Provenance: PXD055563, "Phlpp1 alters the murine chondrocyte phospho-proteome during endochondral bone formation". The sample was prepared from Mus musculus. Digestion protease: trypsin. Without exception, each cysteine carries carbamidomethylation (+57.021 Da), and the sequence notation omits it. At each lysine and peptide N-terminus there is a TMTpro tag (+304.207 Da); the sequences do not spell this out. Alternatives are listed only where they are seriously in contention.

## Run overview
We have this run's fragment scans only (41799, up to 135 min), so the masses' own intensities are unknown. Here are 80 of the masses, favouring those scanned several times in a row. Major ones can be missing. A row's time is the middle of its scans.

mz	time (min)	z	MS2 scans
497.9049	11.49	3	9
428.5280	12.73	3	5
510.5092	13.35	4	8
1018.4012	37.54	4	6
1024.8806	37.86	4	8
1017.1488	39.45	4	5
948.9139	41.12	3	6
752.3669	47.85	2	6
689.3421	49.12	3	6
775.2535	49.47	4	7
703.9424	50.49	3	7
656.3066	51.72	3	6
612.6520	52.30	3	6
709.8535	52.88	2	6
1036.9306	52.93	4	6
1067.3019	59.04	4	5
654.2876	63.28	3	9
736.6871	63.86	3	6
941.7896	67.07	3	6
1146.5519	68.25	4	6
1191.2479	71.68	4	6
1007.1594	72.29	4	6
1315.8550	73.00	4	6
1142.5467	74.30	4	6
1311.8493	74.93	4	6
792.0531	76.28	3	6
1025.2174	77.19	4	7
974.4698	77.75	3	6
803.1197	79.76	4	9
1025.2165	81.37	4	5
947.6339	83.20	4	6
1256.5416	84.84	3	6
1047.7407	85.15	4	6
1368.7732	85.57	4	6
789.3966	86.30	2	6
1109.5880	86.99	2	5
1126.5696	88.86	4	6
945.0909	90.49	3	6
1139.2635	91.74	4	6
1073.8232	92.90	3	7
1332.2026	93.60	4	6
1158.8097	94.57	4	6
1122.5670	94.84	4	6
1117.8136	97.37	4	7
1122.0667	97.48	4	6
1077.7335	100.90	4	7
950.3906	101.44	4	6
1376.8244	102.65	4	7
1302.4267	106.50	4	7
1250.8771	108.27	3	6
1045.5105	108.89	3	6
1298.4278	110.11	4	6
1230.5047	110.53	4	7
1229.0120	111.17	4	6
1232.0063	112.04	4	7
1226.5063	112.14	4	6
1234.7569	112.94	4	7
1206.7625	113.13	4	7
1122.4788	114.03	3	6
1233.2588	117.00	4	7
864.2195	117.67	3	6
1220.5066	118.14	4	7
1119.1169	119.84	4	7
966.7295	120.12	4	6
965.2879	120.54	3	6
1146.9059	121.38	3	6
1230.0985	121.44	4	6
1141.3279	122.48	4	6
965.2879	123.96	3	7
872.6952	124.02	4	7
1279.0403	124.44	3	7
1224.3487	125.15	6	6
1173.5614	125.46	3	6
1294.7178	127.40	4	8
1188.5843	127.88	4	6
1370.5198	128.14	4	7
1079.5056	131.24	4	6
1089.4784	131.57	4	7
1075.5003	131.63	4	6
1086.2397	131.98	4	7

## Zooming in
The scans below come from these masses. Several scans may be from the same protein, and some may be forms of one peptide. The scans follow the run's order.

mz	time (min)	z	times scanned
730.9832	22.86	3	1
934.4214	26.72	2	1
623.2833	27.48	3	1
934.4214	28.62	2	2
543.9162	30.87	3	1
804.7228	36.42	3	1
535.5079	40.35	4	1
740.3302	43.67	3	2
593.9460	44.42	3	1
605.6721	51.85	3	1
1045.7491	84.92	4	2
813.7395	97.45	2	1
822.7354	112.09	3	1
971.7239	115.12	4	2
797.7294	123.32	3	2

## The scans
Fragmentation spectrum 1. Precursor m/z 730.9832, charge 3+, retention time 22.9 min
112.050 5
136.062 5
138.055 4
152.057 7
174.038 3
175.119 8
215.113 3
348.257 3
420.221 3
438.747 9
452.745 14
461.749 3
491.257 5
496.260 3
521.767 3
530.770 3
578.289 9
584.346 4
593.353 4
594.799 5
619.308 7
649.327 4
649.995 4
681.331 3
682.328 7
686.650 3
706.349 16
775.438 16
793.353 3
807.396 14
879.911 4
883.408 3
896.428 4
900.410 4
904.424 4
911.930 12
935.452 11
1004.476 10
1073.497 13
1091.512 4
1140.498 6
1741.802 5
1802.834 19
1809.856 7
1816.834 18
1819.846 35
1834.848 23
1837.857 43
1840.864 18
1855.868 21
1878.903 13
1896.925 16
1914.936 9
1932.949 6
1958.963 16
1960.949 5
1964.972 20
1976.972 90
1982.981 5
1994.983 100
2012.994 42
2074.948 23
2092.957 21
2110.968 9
Assignment: SRTGS[+79.9663]ESS[+79.9663]QTGASATSGR
Posterior probability: 0.45
Runners-up: S[+79.9663]RTGSESS[+79.9663]QTGASATSGR [0.35]; SRT[+79.9663]GSESS[+79.9663]QTGASATSGR [0.10]; anything else [0.10]
Source protein: Eukaryotic translation initiation factor 4B (Eif4b, Q8BGD9)
Ion assignments (top candidate):
* 175.119 = y1
* 215.113 = y2-17
* 420.221 = y4
* 452.745 = b6-98^2+
* 491.257 = y5
* 496.260 = b7-98^2+
* 578.289 = y6
* 649.327 = y7
* 706.349 = y8
* 775.438 = b5-98
* 807.396 = y9
* 935.452 = y10
* 1004.476 = y11-98
* 1091.512 = y12-98

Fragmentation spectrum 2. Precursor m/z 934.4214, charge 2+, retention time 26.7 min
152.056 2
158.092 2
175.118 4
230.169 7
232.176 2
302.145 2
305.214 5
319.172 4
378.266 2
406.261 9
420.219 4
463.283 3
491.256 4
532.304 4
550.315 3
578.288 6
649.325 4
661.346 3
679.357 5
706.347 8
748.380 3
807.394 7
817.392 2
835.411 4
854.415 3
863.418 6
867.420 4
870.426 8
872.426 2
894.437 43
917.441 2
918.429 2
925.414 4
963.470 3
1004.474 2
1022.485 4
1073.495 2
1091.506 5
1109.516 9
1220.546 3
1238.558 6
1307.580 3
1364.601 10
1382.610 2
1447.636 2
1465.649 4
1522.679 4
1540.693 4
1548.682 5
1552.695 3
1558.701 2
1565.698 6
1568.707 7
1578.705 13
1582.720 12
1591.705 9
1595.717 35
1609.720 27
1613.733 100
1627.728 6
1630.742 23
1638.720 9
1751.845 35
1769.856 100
Assignment: TGSES[+79.9663]SQTGASATSGR
Posterior probability: 0.50
Runners-up: TGS[+79.9663]ESSQTGASATSGR [0.45]
Source protein: Eukaryotic translation initiation factor 4B (Eif4b, Q8BGD9)
Ion assignments (top candidate):
* 158.092 = y1-17
* 175.118 = y1
* 302.145 = y3-17
* 305.214 = tag ion
* 319.172 = y3
* 378.266 = a1
* 406.261 = b1
* 420.219 = y4
* 463.283 = b2
* 491.256 = y5
* 532.304 = b3-18
* 550.315 = b3
* 578.288 = y6
* 649.325 = y7
* 661.346 = b4-18
* 679.357 = b4
* 706.347 = y8
* 748.380 = b5-98
* 807.394 = y9
* 835.411 = b6-98
* 917.441 = y10-18
* 918.429 = y10-17
* 925.414 = prec-18^2+
* 963.470 = b7-98
* 1004.474 = y11-18
* 1022.485 = y11
* 1091.506 = y12-98
* 1220.546 = y13-98
* 1307.580 = y14-98
* 1364.601 = y15-98

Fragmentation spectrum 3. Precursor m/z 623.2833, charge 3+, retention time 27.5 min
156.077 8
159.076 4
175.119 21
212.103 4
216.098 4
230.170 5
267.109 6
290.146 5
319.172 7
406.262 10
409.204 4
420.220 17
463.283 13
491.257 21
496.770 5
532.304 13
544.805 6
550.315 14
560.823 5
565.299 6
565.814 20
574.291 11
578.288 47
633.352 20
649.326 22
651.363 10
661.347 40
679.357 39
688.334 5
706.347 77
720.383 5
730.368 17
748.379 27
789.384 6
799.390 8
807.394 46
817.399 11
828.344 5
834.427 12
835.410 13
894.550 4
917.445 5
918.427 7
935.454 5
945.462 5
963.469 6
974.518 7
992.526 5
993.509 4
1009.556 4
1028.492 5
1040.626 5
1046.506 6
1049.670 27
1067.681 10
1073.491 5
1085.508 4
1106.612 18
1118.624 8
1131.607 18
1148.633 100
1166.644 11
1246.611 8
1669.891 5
Assignment: TGSES[+79.9663]SQTGASATSGR
Posterior probability: 0.55
Runners-up: TGSESS[+79.9663]QTGASATSGR [0.40]
Source protein: Eukaryotic translation initiation factor 4B (Eif4b, Q8BGD9)
Ion assignments (top candidate):
* 159.076 = int. TG
* 175.119 = y1
* 216.098 = int. SQ
* 319.172 = y3
* 406.262 = b1
* 420.220 = y4
* 463.283 = b2
* 491.257 = y5
* 532.304 = b3-18
* 550.315 = b3
* 578.288 = y6
* 649.326 = y7
* 651.363 = a4
* 661.347 = b4-18
* 679.357 = b4
* 688.334 = y8-18
* 706.347 = y8
* 748.379 = b5-98
* 789.384 = y9-18
* 807.394 = y9
* 828.344 = b5-18
* 835.410 = b6-98
* 917.445 = y10-18
* 918.427 = y10-17
* 935.454 = y10
* 963.469 = b7-98

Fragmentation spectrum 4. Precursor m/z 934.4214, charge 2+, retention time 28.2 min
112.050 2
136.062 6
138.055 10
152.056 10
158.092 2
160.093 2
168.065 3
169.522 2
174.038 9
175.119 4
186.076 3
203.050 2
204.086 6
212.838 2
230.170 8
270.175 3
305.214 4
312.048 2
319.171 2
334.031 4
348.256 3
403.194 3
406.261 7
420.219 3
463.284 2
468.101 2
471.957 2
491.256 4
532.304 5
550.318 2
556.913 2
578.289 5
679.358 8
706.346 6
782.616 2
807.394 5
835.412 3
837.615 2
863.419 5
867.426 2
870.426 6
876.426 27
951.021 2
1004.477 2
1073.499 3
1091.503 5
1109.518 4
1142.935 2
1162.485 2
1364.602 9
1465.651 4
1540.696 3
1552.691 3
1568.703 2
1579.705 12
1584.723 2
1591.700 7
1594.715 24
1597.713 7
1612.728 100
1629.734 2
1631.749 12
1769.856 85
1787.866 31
Assignment: TGSESS[+79.9663]QTGASATSGR
Posterior probability: 0.70
Runners-up: TGSES[+79.9663]SQTGASATSGR [0.30]
Source protein: Eukaryotic translation initiation factor 4B (Eif4b, Q8BGD9)
Ion assignments (top candidate):
* 158.092 = y1-17
* 175.119 = y1
* 305.214 = tag ion
* 319.171 = y3
* 403.194 = y4-17
* 406.261 = b1
* 420.219 = y4
* 463.284 = b2
* 491.256 = y5
* 532.304 = b3-18
* 550.318 = b3
* 578.289 = y6
* 679.358 = b4
* 706.346 = y8
* 807.394 = y9
* 835.412 = b6-98
* 1004.477 = y11-98
* 1091.503 = y12-98
* 1162.485 = b8
* 1364.602 = y15-98

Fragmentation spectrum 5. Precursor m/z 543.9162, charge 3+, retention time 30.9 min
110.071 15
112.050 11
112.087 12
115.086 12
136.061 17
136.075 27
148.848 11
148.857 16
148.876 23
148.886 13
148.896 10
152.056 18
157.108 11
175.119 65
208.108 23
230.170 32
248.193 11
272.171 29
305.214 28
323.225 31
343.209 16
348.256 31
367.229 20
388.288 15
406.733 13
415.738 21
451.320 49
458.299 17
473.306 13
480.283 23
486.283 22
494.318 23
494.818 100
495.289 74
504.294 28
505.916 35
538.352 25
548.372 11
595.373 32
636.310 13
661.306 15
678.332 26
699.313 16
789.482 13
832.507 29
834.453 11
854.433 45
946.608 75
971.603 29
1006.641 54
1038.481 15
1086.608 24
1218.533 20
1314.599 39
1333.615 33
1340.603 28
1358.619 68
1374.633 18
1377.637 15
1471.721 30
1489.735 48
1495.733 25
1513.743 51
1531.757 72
Assignment: DRYDS[+79.9663]DRYR
Posterior probability: 0.90
Source protein: Eukaryotic translation initiation factor 4B (Eif4b, Q8BGD9)
Ion assignments:
* 112.087 = imm. R-17
* 136.075 = imm. Y
* 157.108 = y1-18
* 175.119 = y1
* 305.214 = tag ion
* 678.332 = y5-98
* 854.433 = b4
* 1038.481 = b6-98

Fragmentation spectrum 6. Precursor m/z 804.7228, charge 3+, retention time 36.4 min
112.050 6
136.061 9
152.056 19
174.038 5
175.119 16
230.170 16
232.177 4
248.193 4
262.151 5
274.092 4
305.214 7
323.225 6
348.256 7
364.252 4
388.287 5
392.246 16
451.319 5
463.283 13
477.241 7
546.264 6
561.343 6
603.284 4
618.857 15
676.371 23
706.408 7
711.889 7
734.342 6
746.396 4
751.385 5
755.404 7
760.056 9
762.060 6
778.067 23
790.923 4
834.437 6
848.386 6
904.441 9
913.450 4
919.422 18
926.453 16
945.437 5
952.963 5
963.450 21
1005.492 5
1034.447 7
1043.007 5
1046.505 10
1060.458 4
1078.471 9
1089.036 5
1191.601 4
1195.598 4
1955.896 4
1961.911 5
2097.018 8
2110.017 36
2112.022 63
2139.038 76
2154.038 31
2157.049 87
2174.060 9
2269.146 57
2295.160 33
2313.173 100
Assignment: SAPKEDDASASTS[+79.9663]QSSR
Posterior probability: 0.85
Runners-up: SAPKEDDASASTSQS[+79.9663]SR [0.05]
Source protein: Eukaryotic translation initiation factor 4B (Eif4b, Q8BGD9)
Ion assignments (top candidate):
* 175.119 = y1
* 262.151 = y2
* 305.214 = tag ion
* 364.252 = a1
* 392.246 = b1
* 463.283 = b2
* 477.241 = y4
* 546.264 = y5-98
* 561.343 = b5^2+
* 618.857 = b6^2+
* 676.371 = b7^2+
* 711.889 = b8^2+
* 734.342 = y7-98
* 746.396 = b9-18^2+
* 755.404 = b9^2+
* 790.923 = b10^2+
* 834.437 = b11^2+
* 926.453 = y15-98^2+
* 963.450 = y10-98
* 1078.471 = y11-98

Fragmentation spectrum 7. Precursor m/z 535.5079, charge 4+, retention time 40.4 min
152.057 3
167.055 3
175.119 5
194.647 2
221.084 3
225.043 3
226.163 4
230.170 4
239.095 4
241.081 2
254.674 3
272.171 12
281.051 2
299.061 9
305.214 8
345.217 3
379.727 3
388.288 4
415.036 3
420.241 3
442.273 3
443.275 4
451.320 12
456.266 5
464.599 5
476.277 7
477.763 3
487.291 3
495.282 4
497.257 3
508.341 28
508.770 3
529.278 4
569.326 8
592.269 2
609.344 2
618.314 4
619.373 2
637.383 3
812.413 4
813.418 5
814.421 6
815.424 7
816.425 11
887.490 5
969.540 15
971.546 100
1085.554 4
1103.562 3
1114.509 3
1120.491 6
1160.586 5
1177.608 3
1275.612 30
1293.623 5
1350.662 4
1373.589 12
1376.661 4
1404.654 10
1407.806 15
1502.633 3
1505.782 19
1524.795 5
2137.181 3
Assignment: RVES[+79.9663]EESGDEEGK
Posterior probability: 0.99
Source protein: Protein phosphatase 1 regulatory subunit 7 (Ppp1r7, Q3UM45)
Ion assignments:
* 226.163 = y1^2+
* 254.674 = y2^2+
* 305.214 = tag ion
* 345.217 = b3^2+
* 379.727 = b4-98^2+
* 451.320 = y1
* 508.341 = y2
* 508.770 = b6-98^2+
* 592.269 = b7-18^2+
* 619.373 = y3-18
* 637.383 = y3
* 887.490 = b5-98
* 1103.562 = b7-98
* 1114.509 = b6
* 1160.586 = b8-98
* 1275.612 = b9-98
* 1373.589 = b9
* 1404.654 = b10-98
* 1502.633 = b10

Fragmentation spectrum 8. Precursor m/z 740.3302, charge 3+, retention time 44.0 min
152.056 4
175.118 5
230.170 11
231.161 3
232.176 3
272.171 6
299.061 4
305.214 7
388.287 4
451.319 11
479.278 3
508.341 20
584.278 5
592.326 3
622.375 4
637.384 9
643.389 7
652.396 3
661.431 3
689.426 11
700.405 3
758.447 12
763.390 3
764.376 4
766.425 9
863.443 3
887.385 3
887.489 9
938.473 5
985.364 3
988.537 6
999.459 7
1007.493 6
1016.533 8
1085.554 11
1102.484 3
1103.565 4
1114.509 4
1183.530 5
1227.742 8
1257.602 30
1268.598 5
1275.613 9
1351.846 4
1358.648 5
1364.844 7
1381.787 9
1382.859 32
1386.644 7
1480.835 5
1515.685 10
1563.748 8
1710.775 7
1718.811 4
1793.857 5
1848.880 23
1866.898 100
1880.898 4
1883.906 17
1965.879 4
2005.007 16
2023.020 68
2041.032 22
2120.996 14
Relative to scan 7, this peptide measures about 79.97 Da heavier. Recurring here: scan 7's b6, y1, y2 and y3.
Assignment: RVES[+79.9663]EES[+79.9663]GDEEGK
Posterior probability: 0.99
Source protein: Protein phosphatase 1 regulatory subunit 7 (Ppp1r7, Q3UM45)
Ion assignments:
* 231.161 = b1^2+
* 305.214 = tag ion
* 451.319 = y1
* 508.341 = y2
* 637.384 = y3
* 661.431 = a3
* 689.426 = b3
* 758.447 = b4-98
* 766.425 = y4
* 863.443 = y5-18
* 887.489 = b5-98
* 938.473 = y6
* 1007.493 = y7-98
* 1016.533 = b6-98
* 1114.509 = b6
* 1183.530 = b7-98

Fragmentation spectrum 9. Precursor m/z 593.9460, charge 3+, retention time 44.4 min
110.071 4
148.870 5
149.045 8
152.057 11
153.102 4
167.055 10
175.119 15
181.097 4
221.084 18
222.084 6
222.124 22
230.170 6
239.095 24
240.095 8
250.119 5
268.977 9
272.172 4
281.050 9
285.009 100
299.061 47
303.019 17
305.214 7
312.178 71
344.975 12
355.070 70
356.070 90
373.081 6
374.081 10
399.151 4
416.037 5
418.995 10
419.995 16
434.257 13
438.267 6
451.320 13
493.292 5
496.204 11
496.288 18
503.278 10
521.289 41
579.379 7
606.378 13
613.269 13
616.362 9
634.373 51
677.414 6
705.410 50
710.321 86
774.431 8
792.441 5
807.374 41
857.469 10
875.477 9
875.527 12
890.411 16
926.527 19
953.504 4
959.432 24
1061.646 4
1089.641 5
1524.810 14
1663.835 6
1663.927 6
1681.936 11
Assignment: ESLAST[+79.9663]PPGEDHR
Posterior probability: 0.99
Source protein: Rho guanine nucleotide exchange factor TIAM2 (Tiam2, Q6ZPF3)
Ion assignments:
* 110.071 = imm. H
* 175.119 = y1
* 305.214 = tag ion
* 312.178 = y2
* 399.151 = int. PGED
* 434.257 = b1
* 493.292 = a2
* 496.204 = int. PPGED
* 503.278 = b2-18
* 521.289 = b2
* 606.378 = a3
* 613.269 = y5
* 616.362 = b3-18
* 634.373 = b3
* 677.414 = a4
* 705.410 = b4
* 710.321 = y6
* 774.431 = b5-18
* 792.441 = b5
* 807.374 = y7
* 875.477 = b6-98
* 890.411 = y8-98

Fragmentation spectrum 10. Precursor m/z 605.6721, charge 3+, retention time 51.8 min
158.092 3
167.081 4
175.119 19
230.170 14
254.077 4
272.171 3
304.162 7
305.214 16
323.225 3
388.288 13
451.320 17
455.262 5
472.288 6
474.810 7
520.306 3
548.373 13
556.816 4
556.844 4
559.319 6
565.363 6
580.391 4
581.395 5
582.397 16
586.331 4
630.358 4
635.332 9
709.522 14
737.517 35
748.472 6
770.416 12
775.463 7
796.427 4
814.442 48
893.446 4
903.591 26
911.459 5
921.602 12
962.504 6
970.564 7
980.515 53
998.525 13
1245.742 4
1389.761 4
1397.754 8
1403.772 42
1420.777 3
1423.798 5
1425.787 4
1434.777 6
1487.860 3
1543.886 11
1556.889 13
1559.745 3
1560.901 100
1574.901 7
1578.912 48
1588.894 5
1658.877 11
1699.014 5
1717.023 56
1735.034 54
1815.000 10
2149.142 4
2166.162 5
Assignment: KPS[+79.9663]PSASPTVR
Posterior probability: 0.95
Source protein: MICAL-like protein 1 (Micall1, Q8BGT6)
Ion assignments:
* 158.092 = y1-17
* 175.119 = y1
* 305.214 = tag ion
* 455.262 = y4-17
* 472.288 = y4
* 559.319 = y5
* 630.358 = y6
* 709.522 = a1
* 737.517 = b1
* 796.427 = y8-18
* 814.442 = y8
* 903.591 = b3-98
* 980.515 = y10-98
* 1245.742 = b7-98
* 1815.000 = prec

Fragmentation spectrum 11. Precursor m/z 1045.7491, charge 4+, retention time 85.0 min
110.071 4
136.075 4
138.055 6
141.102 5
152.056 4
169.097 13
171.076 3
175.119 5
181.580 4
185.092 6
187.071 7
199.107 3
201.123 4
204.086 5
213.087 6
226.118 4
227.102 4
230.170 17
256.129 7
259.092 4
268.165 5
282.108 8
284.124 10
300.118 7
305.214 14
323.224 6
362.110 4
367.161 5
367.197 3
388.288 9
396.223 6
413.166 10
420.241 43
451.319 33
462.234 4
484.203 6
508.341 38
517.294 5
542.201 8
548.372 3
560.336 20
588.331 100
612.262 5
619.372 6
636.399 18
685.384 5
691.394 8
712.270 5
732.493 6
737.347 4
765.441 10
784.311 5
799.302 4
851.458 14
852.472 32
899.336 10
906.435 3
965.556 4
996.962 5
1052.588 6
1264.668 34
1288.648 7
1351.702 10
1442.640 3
Assignment: DPAPPS[+79.9663]PTSTSPAVQPGEEAQGDDLSPDSLSEQGK
Posterior probability: 0.65
Runners-up: DPAPPSPTSTS[+79.9663]PAVQPGEEAQGDDLSPDSLSEQGK [0.15]; anything else [0.20]
Source protein: MICAL-like protein 1 (Micall1, Q8BGT6), if the peptide is right
Ion assignments (top candidate):
* 141.102 = int. PA-28
* 169.097 = int. PA
* 185.092 = int. SP
* 187.071 = int. GE
* 199.107 = int. PT
* 201.123 = int. LS
* 213.087 = int. PD
* 226.118 = int. QP
* 256.129 = int. SPA
* 259.092 = int. EE
* 268.165 = int. PAV
* 282.108 = int. SPD-18
* 284.124 = int. PGE
* 300.118 = int. SPD
* 305.214 = tag ion
* 362.110 = int. PPS[+79.9663]
* 396.223 = int. PAVQ
* 413.166 = int. PGEE
* 420.241 = b1
* 451.319 = y1
* 484.203 = int. PGEEA
* 508.341 = y2
* 517.294 = b2
* 560.336 = a3
* 588.331 = b3
* 612.262 = int. PGEEAQ
* 619.372 = y3-17
* 636.399 = y3
* 685.384 = b4
* 765.441 = y4
* 851.458 = b6-98
* 852.472 = y5
* 965.556 = y6
* 1052.588 = y7
* 1264.668 = y9
* 1351.702 = y10

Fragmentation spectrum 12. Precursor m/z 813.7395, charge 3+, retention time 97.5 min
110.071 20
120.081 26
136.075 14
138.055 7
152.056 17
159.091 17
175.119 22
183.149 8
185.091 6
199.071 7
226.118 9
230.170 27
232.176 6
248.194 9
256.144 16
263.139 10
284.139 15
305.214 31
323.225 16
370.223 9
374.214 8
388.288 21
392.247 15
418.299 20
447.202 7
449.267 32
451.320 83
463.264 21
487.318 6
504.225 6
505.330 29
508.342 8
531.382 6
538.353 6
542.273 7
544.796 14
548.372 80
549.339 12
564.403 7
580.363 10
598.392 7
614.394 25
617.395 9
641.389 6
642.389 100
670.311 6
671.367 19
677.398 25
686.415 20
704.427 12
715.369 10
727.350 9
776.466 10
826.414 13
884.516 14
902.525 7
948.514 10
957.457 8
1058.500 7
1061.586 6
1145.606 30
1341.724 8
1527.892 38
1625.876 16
Assignment: SLHPWYGIT[+79.9663]PTSS[+79.9663]PK
Posterior probability: 0.98
Source protein: MICAL-like protein 1 (Micall1, Q8BGT6)
Ion assignments:
* 110.071 = imm. H
* 136.075 = imm. Y
* 159.091 = imm. W
* 256.144 = int. PW-28
* 284.139 = int. PW
* 305.214 = tag ion
* 370.223 = b4^2+
* 392.247 = b1
* 447.202 = int. PWY
* 451.320 = y1
* 463.264 = b5^2+
* 487.318 = b2-18
* 504.225 = int. PWYG
* 505.330 = b2
* 542.273 = y7-98^2+
* 544.796 = b6^2+
* 548.372 = y2
* 614.394 = a3
* 617.395 = y3-98
* 642.389 = b3
* 671.367 = b9-98^2+
* 704.427 = y4-98
* 715.369 = y3
* 902.525 = y6-98
* 1145.606 = b7
* 1341.724 = b9-98

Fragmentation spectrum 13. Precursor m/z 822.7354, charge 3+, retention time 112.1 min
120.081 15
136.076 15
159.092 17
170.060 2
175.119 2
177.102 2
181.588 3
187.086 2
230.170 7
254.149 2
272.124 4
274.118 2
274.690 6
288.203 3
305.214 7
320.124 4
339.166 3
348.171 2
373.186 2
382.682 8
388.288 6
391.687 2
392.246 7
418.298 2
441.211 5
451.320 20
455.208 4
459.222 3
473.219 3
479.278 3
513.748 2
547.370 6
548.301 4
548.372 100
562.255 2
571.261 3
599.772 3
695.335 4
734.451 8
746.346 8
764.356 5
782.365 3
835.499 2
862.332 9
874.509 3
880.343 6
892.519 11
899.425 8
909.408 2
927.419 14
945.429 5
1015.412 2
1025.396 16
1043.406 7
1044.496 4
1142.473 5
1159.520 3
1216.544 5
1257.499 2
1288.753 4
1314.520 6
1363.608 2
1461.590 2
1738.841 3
Assignment: SSS[+79.9663]M[+15.9949]SYVDGFIGTWPK
Posterior probability: 0.95
Source protein: Calmodulin-regulated spectrin-associated protein 2 (Camsap2, Q8C1B1)
Ion assignments:
* 120.081 = imm. F
* 136.076 = imm. Y
* 159.092 = imm. W
* 272.124 = int. VDG
* 274.690 = y2^2+
* 305.214 = tag ion
* 320.124 = int. DGF
* 392.246 = b1
* 451.320 = y1
* 479.278 = b2
* 548.301 = b3-98
* 548.372 = y2
* 695.335 = b4-98
* 734.451 = y3
* 782.365 = b5-98
* 835.499 = y4
* 862.332 = b5-18
* 874.509 = y5-18
* 880.343 = b5
* 892.519 = y5
* 945.429 = b6-98
* 1015.412 = a6
* 1025.396 = b6-18
* 1043.406 = b6
* 1044.496 = b7-98
* 1142.473 = b7
* 1159.520 = b8-98
* 1216.544 = b9-98
* 1257.499 = b8
* 1314.520 = b9
* 1363.608 = b10-98
* 1461.590 = b10

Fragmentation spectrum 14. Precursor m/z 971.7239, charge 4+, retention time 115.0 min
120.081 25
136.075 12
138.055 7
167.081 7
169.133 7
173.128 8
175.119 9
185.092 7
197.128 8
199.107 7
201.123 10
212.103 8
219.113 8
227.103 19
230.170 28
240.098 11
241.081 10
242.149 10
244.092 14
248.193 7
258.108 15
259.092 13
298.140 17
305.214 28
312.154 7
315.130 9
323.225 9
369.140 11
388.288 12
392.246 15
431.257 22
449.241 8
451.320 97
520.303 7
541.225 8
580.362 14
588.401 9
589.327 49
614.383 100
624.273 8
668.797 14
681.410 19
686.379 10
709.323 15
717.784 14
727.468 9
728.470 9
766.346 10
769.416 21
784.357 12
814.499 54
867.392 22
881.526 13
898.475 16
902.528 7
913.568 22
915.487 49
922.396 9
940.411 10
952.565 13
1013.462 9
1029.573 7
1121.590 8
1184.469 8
Assignment: SQS[+79.9663]PTQLQDSPEAGGEQEEEQAFLVSLYK
Posterior probability: 0.90
Source protein: AT-rich interactive domain-containing protein 5A (Arid5a, Q3U108)
Ion assignments:
* 120.081 = imm. F
* 136.075 = imm. Y
* 167.081 = int. SP-18
* 173.128 = int. SL-28
* 185.092 = int. SP
* 199.107 = int. PT
* 201.123 = int. SL
* 219.113 = int. AF
* 227.103 = int. PE
* 240.098 = int. EQ-18
* 241.081 = int. EE-18
* 242.149 = int. QL
* 244.092 = int. QD
* 258.108 = int. EQ
* 259.092 = int. EE
* 298.140 = int. PEA
* 305.214 = tag ion
* 315.130 = int. GEQ
* 392.246 = b1
* 451.320 = y1
* 520.303 = b2
* 541.225 = int. PEAGGE
* 589.327 = b3-98
* 614.383 = y2
* 686.379 = b4-98
* 727.468 = y3
* 766.346 = b4-18
* 784.357 = b4
* 814.499 = y4
* 867.392 = b5-18
* 913.568 = y5
* 915.487 = b6-98
* 1013.462 = b6

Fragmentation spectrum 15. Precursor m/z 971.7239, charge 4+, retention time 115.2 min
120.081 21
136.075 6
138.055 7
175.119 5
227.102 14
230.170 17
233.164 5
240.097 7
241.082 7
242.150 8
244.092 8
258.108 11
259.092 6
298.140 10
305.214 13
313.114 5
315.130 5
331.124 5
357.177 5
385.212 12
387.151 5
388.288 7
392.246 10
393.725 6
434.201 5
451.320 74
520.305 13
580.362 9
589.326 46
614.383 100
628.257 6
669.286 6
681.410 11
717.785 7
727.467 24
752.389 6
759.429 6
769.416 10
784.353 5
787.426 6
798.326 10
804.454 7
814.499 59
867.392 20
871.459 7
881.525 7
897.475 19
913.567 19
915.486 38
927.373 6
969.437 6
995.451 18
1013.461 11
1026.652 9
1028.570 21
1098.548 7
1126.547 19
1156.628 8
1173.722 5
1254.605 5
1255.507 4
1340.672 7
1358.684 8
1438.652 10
Same precursor as scan 14 and at about the same time. Shared peaks include scan 14's b2, b4, b6, y1, y2, y3, y4 and y5.
Assignment: SQS[+79.9663]PTQLQDSPEAGGEQEEEQAFLVSLYK
Posterior probability: 0.99
Source protein: AT-rich interactive domain-containing protein 5A (Arid5a, Q3U108)
Ion assignments:
* 120.081 = imm. F
* 136.075 = imm. Y
* 227.102 = int. PE
* 240.097 = int. EQ-18
* 241.082 = int. EE-18
* 242.150 = int. QL
* 244.092 = int. QD
* 258.108 = int. EQ
* 259.092 = int. EE
* 298.140 = int. PEA
* 305.214 = tag ion
* 313.114 = int. QDS-18
* 315.130 = int. GEQ
* 331.124 = int. QDS
* 357.177 = int. LQD
* 387.151 = int. EQE
* 392.246 = b1
* 451.320 = y1
* 520.305 = b2
* 589.326 = b3-98
* 614.383 = y2
* 669.286 = b3-18
* 727.467 = y3
* 784.353 = b4
* 787.426 = b5-98
* 814.499 = y4
* 867.392 = b5-18
* 913.567 = y5
* 915.486 = b6-98
* 995.451 = b6-18
* 1013.461 = b6
* 1026.652 = y6
* 1028.570 = b7-98
* 1098.548 = a7
* 1126.547 = b7
* 1156.628 = b8-98
* 1173.722 = y7
* 1254.605 = b8
* 1358.684 = b10-98
* 1438.652 = b10-18

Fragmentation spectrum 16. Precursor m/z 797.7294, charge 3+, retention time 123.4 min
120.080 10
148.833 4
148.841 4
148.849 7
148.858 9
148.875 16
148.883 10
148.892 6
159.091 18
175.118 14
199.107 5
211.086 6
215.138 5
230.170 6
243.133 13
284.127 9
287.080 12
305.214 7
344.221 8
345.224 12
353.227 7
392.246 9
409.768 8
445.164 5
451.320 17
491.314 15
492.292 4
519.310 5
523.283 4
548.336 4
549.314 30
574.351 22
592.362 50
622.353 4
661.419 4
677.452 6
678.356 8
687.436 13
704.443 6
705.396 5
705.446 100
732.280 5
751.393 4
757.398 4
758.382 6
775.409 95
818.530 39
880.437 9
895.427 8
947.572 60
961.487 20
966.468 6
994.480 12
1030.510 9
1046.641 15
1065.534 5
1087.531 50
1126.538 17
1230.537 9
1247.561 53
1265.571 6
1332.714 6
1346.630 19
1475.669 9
Assignment: SVTLLEVCGS[+79.9663]WPEGFGLR
Posterior probability: 0.99
Source protein: BCAS3 microtubule associated cell migration factor (Bcas3, Q8CCN5)
Ion assignments:
* 120.080 = imm. F
* 159.091 = imm. W
* 175.118 = y1
* 215.138 = int. TL
* 243.133 = int. LE
* 305.214 = tag ion
* 345.224 = y3
* 392.246 = b1
* 491.314 = b2
* 492.292 = y4
* 549.314 = y5
* 574.351 = b3-18
* 592.362 = b3
* 677.452 = a4
* 678.356 = y6
* 687.436 = b4-18
* 705.446 = b4
* 757.398 = y7-18
* 758.382 = y7-17
* 775.409 = y7
* 818.530 = b5
* 947.572 = b6
* 961.487 = y8
* 1030.510 = y9-98
* 1046.641 = b7
* 1087.531 = y10-98
* 1247.561 = y11-98
* 1332.714 = b10-98
* 1346.630 = y12-98
* 1475.669 = y13-98

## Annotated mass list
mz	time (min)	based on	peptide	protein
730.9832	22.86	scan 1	SRTGS[+79.9663]ESS[+79.9663]QTGASATSGR (site uncertain)	Eif4b
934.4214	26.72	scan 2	TGSES[+79.9663]SQTGASATSGR (site uncertain)	Eif4b
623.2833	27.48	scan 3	TGSES[+79.9663]SQTGASATSGR (site uncertain)	Eif4b
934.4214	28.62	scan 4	TGSESS[+79.9663]QTGASATSGR (site uncertain)	Eif4b
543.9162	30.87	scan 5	DRYDS[+79.9663]DRYR	Eif4b
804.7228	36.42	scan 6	SAPKEDDASASTS[+79.9663]QSSR (site uncertain)	Eif4b
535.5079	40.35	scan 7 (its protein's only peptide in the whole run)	RVES[+79.9663]EESGDEEGK	Ppp1r7 (rests on one peptide)
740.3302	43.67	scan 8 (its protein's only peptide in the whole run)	RVES[+79.9663]EES[+79.9663]GDEEGK	Ppp1r7 (rests on one peptide)
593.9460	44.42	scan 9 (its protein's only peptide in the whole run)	ESLAST[+79.9663]PPGEDHR	Tiam2 (rests on one peptide)
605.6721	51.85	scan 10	KPS[+79.9663]PSASPTVR	Micall1
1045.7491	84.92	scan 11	DPAPPS[+79.9663]PTSTSPAVQPGEEAQGDDLSPDSLSEQGK (uncertain)	Micall1, if the peptide is right
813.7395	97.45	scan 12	SLHPWYGIT[+79.9663]PTSS[+79.9663]PK	Micall1
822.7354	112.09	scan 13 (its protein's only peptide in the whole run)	SSS[+79.9663]M[+15.9949]SYVDGFIGTWPK	Camsap2 (rests on one peptide)
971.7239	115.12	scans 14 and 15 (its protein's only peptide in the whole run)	SQS[+79.9663]PTQLQDSPEAGGEQEEEQAFLVSLYK	Arid5a (rests on one peptide)
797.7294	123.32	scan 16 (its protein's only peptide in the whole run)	SVTLLEVCGS[+79.9663]WPEGFGLR	Bcas3 (rests on one peptide)

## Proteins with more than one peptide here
- Scans 1, 2, 3, 4, 5 and 6: 4 peptides of Eukaryotic translation initiation factor 4B (Eif4b, Q8BGD9). These scans cover residues 226-234, 340-356 and 418-435 of its 611 residues.
- Scans 10 and 12: 2 peptides of MICAL-like protein 1 (Micall1, Q8BGT6). These scans cover residues 469-483 and 645-655 of its 870 residues. Scan 11 may belong here too.